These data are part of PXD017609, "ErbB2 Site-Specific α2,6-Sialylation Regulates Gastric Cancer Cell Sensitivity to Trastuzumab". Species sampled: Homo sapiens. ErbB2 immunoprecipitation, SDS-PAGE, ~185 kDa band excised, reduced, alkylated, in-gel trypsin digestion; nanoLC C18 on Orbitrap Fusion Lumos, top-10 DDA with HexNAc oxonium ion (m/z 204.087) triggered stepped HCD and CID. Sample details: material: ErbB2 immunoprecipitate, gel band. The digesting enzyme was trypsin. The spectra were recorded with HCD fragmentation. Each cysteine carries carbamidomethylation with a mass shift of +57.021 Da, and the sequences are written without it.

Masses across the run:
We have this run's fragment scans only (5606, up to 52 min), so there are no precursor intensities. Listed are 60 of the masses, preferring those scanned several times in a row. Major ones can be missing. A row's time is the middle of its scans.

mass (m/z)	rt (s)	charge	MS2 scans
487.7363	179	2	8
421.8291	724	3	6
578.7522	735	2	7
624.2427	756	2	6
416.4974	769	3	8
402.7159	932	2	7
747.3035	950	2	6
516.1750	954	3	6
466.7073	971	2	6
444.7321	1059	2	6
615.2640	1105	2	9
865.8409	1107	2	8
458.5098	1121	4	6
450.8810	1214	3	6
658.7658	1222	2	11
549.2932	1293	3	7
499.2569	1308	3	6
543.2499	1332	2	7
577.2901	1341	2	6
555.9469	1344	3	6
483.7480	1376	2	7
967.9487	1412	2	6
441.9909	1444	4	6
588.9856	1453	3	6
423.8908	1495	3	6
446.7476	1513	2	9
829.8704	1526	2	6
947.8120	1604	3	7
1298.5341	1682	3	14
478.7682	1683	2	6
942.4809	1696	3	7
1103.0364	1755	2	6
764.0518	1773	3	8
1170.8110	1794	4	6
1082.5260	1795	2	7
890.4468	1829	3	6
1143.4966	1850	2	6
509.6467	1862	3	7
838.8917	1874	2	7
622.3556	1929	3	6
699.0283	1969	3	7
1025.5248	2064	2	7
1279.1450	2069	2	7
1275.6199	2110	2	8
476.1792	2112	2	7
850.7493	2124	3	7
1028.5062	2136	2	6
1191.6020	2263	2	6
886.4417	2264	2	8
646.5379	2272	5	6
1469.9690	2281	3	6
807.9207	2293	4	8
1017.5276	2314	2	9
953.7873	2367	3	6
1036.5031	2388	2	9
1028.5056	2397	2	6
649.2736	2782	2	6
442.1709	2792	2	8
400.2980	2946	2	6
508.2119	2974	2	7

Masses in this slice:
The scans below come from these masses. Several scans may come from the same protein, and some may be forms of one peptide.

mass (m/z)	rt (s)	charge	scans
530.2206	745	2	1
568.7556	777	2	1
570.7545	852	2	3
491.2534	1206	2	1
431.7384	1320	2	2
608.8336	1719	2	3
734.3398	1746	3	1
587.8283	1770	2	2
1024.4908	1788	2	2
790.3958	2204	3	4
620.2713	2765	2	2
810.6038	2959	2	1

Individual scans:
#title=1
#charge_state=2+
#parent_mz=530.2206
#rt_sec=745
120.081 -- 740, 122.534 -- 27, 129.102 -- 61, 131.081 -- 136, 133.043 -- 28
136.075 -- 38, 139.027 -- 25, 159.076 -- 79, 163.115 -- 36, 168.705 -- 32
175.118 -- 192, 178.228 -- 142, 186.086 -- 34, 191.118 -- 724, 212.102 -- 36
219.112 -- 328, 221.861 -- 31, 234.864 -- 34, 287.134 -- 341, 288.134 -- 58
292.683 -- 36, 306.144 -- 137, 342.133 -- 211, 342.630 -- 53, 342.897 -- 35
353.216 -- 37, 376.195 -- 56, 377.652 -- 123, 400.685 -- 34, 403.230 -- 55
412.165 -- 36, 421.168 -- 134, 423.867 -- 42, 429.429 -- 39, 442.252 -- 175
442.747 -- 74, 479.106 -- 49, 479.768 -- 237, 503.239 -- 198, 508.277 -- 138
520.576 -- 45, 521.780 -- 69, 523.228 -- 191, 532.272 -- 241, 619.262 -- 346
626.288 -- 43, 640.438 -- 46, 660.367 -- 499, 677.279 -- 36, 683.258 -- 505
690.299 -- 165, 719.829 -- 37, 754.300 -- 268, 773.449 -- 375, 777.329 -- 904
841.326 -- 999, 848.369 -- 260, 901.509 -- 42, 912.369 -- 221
Peak annotations: 175.118 -> y(1)+, 376.195 -> y(3)+, 523.228 -> y(4)+, 683.258 -> y(5)+, 342.133 -> y(5)++, 754.300 -> y(6)+, 377.652 -> y(6)++, 841.326 -> y(7)+, 421.168 -> y(7)++, 912.369 -> y(8)+, 219.112 -> b(2)+, 306.144 -> b(3)+, 619.262 -> y(5)-CH4SO+, 690.299 -> y(6)-CH4SO+, 777.329 -> y(7)-CH4SO+, 412.165 -> y(7)-H2O++, 848.369 -> y(8)-CH4SO+, 288.134 -> b(3)-H2O+, 191.118 -> a(2)+, 131.081 -> internal-AS-CO, 159.076 -> internal-AS, 120.081 -> immonium F, 133.043 -> immonium C(cam)
Best candidate: FASACM(+15.99)NSR
ID confidence: 0.99

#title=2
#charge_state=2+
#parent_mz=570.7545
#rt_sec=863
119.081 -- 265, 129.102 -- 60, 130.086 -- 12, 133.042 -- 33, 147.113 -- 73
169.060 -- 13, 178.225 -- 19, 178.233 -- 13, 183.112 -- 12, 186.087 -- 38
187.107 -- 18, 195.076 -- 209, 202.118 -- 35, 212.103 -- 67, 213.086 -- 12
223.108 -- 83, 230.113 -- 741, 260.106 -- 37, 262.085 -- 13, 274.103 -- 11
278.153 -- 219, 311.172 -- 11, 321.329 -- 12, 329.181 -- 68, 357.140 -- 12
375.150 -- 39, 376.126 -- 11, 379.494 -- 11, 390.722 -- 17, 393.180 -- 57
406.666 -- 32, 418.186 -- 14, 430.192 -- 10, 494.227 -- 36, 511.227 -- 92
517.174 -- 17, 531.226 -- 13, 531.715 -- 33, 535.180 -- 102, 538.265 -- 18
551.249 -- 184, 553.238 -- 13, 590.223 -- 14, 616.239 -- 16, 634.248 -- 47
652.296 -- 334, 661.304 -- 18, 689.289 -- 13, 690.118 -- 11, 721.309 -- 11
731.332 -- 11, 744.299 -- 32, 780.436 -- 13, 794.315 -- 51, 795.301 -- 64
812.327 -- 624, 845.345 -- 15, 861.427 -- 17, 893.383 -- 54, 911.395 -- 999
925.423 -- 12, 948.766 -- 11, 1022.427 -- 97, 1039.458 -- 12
Peak annotations: 147.113 -> y(1)+, 911.395 -> y(7)+, 1039.458 -> y(8)+, 230.113 -> b(2)+, 129.102 -> y(1)-H2O+, 130.086 -> y(1)-NH3+, 893.383 -> y(7)-H2O+, 1022.427 -> y(8)-NH3+, 511.227 -> y(8)-H2O++, 212.103 -> b(2)-H2O+, 213.086 -> b(2)-NH3+, 202.118 -> a(2)+, 262.085 -> internal-NM(+15.99), 376.126 -> internal-NNM(+15.99)
Best candidate: TQM(+15.99)ELNNM(+15.99)K
ID confidence: 0.40

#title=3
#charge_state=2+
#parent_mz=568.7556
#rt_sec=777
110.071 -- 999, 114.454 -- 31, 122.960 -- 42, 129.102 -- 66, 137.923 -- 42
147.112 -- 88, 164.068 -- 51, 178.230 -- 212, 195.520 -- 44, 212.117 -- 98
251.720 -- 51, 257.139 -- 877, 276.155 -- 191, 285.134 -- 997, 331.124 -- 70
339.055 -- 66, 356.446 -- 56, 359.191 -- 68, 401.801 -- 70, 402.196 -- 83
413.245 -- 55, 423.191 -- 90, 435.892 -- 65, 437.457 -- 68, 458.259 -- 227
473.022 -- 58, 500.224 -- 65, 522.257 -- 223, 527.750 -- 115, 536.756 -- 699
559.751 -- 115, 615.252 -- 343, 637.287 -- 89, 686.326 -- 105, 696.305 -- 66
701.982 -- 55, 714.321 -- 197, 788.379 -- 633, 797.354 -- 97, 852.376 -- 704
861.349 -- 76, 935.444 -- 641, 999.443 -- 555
Peak annotations: 147.112 -> y(1)+, 276.155 -> y(2)+, 423.191 -> y(3)+, 522.257 -> y(4)+, 637.287 -> y(5)+, 852.376 -> y(7)+, 999.443 -> y(8)+, 285.134 -> b(2)+, 500.224 -> b(4)+, 615.252 -> b(5)+, 714.321 -> b(6)+, 861.349 -> b(7)+, 129.102 -> y(1)-H2O+, 359.191 -> y(3)-CH4SO+, 458.259 -> y(4)-CH4SO+, 788.379 -> y(7)-CH4SO+, 935.444 -> y(8)-CH4SO+, 696.305 -> b(6)-H2O+, 797.354 -> b(7)-CH4SO+, 257.139 -> a(2)+, 686.326 -> a(6)+, 536.756 -> p-CH4SO++, 559.751 -> p-H2O++, 331.124 -> internal-SQD, 110.071 -> immonium H
Best candidate: HFSQDVM(+15.99)EK
ID confidence: 0.99

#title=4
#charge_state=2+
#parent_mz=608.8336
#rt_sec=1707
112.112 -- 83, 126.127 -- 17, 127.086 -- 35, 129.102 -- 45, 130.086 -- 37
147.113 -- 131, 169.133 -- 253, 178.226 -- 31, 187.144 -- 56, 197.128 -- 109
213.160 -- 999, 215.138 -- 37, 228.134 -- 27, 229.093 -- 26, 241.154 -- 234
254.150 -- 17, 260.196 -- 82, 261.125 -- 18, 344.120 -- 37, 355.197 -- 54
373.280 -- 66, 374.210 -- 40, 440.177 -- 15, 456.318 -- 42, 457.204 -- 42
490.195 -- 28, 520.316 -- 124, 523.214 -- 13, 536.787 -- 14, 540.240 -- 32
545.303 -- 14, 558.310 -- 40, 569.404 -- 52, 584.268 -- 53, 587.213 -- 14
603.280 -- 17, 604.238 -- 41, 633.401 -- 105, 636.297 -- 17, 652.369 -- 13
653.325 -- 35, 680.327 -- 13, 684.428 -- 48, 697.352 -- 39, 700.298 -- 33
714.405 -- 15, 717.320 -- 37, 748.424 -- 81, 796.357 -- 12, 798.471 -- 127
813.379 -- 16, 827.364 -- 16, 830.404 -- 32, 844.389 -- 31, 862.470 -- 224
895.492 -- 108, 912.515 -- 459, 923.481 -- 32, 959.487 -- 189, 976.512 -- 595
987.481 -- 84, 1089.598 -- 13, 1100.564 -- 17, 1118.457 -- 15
Peak annotations: 147.113 -> y(1)+, 260.196 -> y(2)+, 373.280 -> y(3)+, 520.316 -> y(4)+, 633.401 -> y(5)+, 748.424 -> y(6)+, 862.470 -> y(7)+, 976.512 -> y(8)+, 1089.598 -> y(9)+, 545.303 -> y(9)++, 241.154 -> b(2)+, 355.197 -> b(3)+, 584.268 -> b(5)+, 697.352 -> b(6)+, 844.389 -> b(7)+, 129.102 -> y(1)-H2O+, 130.086 -> y(1)-NH3+, 456.318 -> y(4)-CH4SO+, 569.404 -> y(5)-CH4SO+, 684.428 -> y(6)-CH4SO+, 798.471 -> y(7)-CH4SO+, 912.515 -> y(8)-CH4SO+, 959.487 -> y(8)-NH3+, 536.787 -> y(9)-NH3++, 680.327 -> b(6)-NH3+, 827.364 -> b(7)-NH3+, 213.160 -> a(2)+, 228.134 -> internal-LN, 229.093 -> internal-NN, 261.125 -> internal-IM(+15.99), 344.120 -> internal-NND, 374.210 -> internal-IM(+15.99)L, 457.204 -> internal-LNND, 490.195 -> internal-NDIM(+15.99)
Best candidate: (+26.02)-TLNNDIM(+15.99)LIK
ID confidence: 0.75

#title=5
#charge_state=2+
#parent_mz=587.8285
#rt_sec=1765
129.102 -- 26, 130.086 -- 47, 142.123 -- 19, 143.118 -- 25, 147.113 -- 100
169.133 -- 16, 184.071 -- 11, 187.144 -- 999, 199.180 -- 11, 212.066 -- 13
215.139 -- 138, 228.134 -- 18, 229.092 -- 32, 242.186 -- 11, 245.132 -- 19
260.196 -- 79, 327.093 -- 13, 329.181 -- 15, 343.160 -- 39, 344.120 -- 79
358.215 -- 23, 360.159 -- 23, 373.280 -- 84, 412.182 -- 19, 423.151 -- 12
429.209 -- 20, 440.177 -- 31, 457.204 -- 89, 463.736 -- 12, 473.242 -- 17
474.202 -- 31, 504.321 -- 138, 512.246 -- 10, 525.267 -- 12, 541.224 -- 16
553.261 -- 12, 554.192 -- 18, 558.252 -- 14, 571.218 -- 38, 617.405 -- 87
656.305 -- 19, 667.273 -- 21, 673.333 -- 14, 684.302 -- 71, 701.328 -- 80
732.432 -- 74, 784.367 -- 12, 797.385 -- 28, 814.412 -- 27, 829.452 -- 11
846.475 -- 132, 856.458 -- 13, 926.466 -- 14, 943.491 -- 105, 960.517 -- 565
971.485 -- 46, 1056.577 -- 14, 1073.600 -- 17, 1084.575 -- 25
Peak annotations: 147.113 -> y(1)+, 260.196 -> y(2)+, 373.280 -> y(3)+, 504.321 -> y(4)+, 617.405 -> y(5)+, 732.432 -> y(6)+, 846.475 -> y(7)+, 960.517 -> y(8)+, 1073.600 -> y(9)+, 215.139 -> b(2)+, 329.181 -> b(3)+, 558.252 -> b(5)+, 129.102 -> y(1)-H2O+, 130.086 -> y(1)-NH3+, 242.186 -> y(2)-H2O+, 829.452 -> y(7)-NH3+, 943.491 -> y(8)-NH3+, 1056.577 -> y(9)-NH3+, 541.224 -> b(5)-NH3+, 784.367 -> b(7)-H2O+, 187.144 -> a(2)+, 228.134 -> internal-LN, 229.092 -> internal-NN, 245.132 -> internal-IM, 343.160 -> internal-NDI, 344.120 -> internal-NND, 358.215 -> internal-IML, 360.159 -> internal-DIM, 457.204 -> internal-LNND, 473.242 -> internal-DIML, 474.202 -> internal-NDIM
Best candidate: TLNNDIMLIK
ID confidence: 0.99

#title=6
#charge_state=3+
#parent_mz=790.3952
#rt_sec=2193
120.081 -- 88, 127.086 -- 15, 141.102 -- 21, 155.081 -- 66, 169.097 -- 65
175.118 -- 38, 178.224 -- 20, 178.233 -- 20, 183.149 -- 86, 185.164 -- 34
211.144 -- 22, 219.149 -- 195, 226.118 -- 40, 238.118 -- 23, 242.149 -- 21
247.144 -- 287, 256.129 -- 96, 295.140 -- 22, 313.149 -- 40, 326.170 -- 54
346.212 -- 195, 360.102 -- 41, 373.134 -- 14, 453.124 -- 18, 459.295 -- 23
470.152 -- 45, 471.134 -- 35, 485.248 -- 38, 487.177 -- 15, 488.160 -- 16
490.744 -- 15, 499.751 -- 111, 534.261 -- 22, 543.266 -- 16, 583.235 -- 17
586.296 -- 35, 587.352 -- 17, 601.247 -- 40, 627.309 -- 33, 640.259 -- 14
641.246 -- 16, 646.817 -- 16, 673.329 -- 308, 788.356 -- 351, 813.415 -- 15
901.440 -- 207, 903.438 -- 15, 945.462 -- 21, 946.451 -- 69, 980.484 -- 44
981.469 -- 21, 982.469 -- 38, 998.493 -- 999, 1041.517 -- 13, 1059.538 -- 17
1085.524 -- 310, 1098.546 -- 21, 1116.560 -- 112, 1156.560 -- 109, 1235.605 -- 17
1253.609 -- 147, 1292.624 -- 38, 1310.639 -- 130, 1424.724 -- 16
Peak annotations: none made
Best candidate: no reliable match

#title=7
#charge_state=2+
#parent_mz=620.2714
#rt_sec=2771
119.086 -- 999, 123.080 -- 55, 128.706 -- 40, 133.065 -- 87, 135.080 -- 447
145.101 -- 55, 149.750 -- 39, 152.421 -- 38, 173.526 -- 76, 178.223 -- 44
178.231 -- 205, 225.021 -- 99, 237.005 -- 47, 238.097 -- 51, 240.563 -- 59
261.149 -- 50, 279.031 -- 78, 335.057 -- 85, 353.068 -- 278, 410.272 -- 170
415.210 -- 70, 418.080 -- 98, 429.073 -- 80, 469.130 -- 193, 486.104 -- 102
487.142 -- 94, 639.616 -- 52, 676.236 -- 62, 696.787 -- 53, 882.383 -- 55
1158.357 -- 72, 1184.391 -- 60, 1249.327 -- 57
Peak annotations: none made
Best candidate: no peptide assigned

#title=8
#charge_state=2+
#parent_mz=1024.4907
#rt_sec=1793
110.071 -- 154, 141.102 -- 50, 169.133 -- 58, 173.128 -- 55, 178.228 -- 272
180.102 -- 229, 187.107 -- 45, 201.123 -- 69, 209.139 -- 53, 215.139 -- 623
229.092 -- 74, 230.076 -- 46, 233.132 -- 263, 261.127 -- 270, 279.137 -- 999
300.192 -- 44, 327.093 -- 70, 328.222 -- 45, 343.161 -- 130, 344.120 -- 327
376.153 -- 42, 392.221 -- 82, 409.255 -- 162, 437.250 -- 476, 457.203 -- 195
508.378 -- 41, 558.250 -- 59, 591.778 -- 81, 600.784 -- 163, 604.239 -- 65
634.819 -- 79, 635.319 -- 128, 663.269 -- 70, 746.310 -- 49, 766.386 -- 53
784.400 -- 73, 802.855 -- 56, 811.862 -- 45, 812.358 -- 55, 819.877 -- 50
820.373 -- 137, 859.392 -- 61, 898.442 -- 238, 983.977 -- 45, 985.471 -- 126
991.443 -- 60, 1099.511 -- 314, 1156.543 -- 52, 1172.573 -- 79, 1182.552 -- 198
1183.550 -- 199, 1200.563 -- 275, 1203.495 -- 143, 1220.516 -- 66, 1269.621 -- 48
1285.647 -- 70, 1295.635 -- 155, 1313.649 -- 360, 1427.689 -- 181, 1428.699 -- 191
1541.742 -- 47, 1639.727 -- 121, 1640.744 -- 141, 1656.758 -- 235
Peak annotations: 279.137 -> y(2)+, 392.221 -> y(3)+, 201.123 -> b(2)+, 300.192 -> b(3)+, 437.250 -> b(4)+, 784.400 -> b(7)+, 898.442 -> b(8)+, 985.471 -> b(9)+, 1099.511 -> b(10)+, 1200.563 -> b(11)+, 600.784 -> b(11)++, 1313.649 -> b(12)+, 1427.689 -> b(13)+, 1541.742 -> b(14)+, 1656.758 -> b(15)+, 215.139 -> y(2)-CH4SO+, 261.127 -> y(2)-H2O+, 328.222 -> y(3)-CH4SO+, 766.386 -> b(7)-H2O+, 1182.552 -> b(11)-H2O+, 591.778 -> b(11)-H2O++, 1295.635 -> b(12)-H2O+, 1639.727 -> b(15)-NH3+, 819.877 -> b(15)-H2O++, 820.373 -> b(15)-NH3++, 173.128 -> a(2)+, 409.255 -> a(4)+, 1172.573 -> a(11)+, 1285.647 -> a(12)+, 229.092 -> internal-NN, 230.076 -> internal-ND, 343.161 -> internal-NDI, 344.120 -> internal-NND, 376.153 -> internal-DIM(+15.99), 457.203 -> internal-LNND, 663.269 -> internal-PSYNSN, 110.071 -> immonium H, 1183.550 -> b(11)-H2O+ M+1, 1428.699 -> b(13)+ M+1, 1640.744 -> b(15)-NH3+ M+1
Best candidate: SIVHPSYNSNTLNNDIM(+15.99)L
ID confidence: 0.99

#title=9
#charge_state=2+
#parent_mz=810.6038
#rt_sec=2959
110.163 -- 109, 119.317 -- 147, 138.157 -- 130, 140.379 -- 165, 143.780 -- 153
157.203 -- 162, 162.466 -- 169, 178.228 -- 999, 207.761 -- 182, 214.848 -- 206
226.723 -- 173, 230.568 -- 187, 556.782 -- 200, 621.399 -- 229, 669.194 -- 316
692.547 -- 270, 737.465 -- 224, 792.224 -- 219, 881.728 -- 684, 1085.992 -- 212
Peak annotations: none made
Best candidate: no confident match

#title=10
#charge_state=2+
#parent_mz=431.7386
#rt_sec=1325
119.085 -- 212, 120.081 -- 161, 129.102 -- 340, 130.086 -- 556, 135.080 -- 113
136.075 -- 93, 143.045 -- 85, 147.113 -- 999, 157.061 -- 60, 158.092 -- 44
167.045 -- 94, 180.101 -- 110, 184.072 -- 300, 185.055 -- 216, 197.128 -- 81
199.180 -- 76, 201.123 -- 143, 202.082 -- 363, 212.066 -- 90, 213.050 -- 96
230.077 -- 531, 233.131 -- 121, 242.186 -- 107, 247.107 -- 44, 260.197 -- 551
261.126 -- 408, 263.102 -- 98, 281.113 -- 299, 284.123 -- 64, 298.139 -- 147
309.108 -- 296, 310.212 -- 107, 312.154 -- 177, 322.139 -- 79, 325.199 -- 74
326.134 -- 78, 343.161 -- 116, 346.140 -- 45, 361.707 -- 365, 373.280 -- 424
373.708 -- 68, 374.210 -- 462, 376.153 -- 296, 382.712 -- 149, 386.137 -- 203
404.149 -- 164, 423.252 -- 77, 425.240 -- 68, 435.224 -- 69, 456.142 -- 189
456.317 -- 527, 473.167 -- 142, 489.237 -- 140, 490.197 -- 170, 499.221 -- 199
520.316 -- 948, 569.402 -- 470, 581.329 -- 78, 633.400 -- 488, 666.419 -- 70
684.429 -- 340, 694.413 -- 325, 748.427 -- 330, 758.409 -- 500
Against scan 5, this peptide measures about 312.18 Da lighter. The peaks in common include that scan's y(1)+, y(2)+ and y(3)+.
Peak annotations: 147.113 -> y(1)+, 260.197 -> y(2)+, 373.280 -> y(3)+, 520.316 -> y(4)+, 633.400 -> y(5)+, 748.427 -> y(6)+, 230.077 -> b(2)+, 343.161 -> b(3)+, 490.197 -> b(4)+, 129.102 -> y(1)-H2O+, 130.086 -> y(1)-NH3+, 242.186 -> y(2)-H2O+, 456.317 -> y(4)-CH4SO+, 569.402 -> y(5)-CH4SO+, 684.429 -> y(6)-CH4SO+, 212.066 -> b(2)-H2O+, 213.050 -> b(2)-NH3+, 326.134 -> b(3)-NH3+, 473.167 -> b(4)-NH3+, 202.082 -> a(2)+, 374.210 -> internal-IM(+15.99)L, 376.153 -> internal-DIM(+15.99), 489.237 -> internal-DIM(+15.99)L
Best candidate: NDIM(+15.99)LIK
ID confidence: 0.99

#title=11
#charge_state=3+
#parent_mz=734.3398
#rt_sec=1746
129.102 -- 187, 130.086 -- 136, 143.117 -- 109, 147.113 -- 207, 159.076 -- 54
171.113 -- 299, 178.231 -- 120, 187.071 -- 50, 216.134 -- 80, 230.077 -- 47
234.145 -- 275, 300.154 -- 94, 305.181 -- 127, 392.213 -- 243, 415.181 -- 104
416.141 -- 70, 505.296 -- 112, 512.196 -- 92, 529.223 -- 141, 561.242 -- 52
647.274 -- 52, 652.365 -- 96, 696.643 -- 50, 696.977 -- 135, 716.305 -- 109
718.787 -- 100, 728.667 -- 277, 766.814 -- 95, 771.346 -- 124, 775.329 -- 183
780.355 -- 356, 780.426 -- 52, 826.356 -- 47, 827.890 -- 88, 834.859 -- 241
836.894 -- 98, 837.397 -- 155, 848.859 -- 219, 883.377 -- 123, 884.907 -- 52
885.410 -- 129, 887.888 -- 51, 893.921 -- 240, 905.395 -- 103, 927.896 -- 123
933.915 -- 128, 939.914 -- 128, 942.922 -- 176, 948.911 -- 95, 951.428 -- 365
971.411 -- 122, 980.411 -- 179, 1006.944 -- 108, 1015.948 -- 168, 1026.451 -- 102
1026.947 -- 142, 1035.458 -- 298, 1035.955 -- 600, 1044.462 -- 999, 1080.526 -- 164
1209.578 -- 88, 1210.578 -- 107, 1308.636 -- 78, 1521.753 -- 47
Peak annotations: none made
Best candidate: unidentified

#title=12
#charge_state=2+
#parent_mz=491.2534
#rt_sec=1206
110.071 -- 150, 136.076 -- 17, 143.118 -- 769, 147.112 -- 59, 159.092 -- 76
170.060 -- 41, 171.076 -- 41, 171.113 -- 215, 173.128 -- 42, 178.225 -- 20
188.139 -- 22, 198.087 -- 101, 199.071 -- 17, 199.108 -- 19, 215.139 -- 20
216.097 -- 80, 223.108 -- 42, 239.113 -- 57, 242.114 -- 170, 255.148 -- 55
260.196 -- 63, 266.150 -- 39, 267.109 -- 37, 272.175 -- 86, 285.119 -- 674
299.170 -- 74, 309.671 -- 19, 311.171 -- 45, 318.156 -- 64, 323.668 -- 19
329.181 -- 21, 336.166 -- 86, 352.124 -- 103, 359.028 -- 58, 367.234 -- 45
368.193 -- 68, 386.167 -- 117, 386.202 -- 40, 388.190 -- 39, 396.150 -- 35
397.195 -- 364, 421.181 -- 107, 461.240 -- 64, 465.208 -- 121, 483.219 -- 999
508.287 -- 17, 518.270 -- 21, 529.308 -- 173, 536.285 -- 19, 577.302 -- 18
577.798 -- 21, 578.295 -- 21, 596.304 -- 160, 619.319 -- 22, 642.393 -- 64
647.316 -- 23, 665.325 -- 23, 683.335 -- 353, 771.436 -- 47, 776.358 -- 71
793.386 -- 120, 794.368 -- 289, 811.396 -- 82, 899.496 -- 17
Peak annotations: 147.112 -> y(1)+, 596.304 -> y(5)+, 683.335 -> y(6)+, 811.396 -> y(8)+, 171.113 -> b(1)+, 299.170 -> b(3)+, 386.202 -> b(4)+, 578.295 -> y(5)-H2O+, 665.325 -> y(6)-H2O+, 793.386 -> y(8)-H2O+, 794.368 -> y(8)-NH3+, 397.195 -> y(8)-H2O++, 368.193 -> b(4)-H2O+, 143.118 -> a(1)+, 198.087 -> internal-GAS-H2O, 216.097 -> internal-GAS
Best candidate: (+42.01)-KGASQSFSK
ID confidence: 0.90

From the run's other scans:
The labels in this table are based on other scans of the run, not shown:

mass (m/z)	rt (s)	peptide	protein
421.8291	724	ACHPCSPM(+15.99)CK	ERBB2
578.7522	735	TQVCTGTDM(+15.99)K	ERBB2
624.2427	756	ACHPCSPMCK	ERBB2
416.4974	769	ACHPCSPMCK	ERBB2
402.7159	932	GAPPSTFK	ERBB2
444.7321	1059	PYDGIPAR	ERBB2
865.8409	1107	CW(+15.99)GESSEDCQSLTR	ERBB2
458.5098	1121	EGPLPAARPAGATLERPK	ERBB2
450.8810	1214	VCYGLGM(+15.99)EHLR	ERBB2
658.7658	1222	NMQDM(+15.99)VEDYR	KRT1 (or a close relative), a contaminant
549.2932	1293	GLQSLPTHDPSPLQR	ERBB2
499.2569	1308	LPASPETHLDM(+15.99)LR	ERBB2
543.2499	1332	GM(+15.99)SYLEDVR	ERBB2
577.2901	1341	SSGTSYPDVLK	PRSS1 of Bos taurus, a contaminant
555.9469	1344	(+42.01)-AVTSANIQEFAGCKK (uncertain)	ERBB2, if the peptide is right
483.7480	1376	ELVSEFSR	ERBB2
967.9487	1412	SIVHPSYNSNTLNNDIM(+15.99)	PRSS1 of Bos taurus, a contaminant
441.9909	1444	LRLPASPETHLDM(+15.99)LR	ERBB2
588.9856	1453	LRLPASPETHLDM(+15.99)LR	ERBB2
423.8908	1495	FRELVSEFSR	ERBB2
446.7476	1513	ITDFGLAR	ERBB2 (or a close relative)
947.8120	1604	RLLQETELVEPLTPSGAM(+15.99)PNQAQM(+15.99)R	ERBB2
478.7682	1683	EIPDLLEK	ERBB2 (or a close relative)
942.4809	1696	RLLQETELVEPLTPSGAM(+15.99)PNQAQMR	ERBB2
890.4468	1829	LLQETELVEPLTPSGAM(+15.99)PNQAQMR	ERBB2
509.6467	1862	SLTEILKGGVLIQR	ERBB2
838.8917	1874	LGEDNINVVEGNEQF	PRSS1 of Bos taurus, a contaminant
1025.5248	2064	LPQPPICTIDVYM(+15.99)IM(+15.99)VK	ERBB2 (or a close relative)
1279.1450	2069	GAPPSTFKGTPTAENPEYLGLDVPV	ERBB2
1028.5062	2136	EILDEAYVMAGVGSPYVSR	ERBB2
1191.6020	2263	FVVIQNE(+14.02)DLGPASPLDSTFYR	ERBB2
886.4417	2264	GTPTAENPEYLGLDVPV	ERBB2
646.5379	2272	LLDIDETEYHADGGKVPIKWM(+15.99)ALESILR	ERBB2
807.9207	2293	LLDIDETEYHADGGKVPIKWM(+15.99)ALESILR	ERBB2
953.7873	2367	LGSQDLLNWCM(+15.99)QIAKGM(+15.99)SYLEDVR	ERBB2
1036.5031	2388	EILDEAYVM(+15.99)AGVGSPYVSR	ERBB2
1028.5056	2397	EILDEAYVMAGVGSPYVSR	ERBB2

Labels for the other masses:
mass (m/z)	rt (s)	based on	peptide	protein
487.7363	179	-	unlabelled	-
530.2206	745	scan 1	FASACM(+15.99)NSR	SAMD9 (or a close relative)
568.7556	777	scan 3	HFSQDVM(+15.99)EK	DDX60
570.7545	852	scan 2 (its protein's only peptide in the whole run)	TQM(+15.99)ELNNM(+15.99)K (only a guess)	TSNAXIP1, if the peptide is right (rests on one peptide)
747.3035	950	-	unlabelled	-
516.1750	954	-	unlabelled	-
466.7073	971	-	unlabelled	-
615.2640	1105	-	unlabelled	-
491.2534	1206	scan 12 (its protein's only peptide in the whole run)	(+42.01)-KGASQSFSK	KIF21B (rests on one peptide)
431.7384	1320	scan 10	NDIM(+15.99)LIK	PRSS1 of Bos taurus (or a close relative), a contaminant
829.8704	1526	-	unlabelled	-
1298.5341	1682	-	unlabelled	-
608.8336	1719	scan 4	(+26.02)-TLNNDIM(+15.99)LIK (uncertain)	PRSS1 of Bos taurus, a contaminant, if the peptide is right
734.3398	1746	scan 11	unlabelled	-
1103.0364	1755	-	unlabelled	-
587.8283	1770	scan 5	TLNNDIMLIK	PRSS1 of Bos taurus, a contaminant
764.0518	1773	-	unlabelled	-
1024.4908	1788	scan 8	SIVHPSYNSNTLNNDIM(+15.99)L	PRSS1 of Bos taurus, a contaminant
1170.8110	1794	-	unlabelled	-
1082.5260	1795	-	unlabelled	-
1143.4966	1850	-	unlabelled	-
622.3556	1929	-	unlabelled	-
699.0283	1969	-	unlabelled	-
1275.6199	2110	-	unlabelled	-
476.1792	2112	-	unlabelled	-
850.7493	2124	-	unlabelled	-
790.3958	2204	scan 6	unlabelled	-
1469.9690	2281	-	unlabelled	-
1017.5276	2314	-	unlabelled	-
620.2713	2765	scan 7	unlabelled	-
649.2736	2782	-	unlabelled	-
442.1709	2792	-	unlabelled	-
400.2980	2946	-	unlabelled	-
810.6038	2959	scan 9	unlabelled	-
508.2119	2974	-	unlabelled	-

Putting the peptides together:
- Scans 5, 8 and 10: 3 peptides of Serine protease 1 (PRSS1, P00760, Bos taurus), a common contaminant. These scans cover residues 93-112 of its 246 residues. 1 of the peptides could also come from a close relative. Scan 4 may belong here too.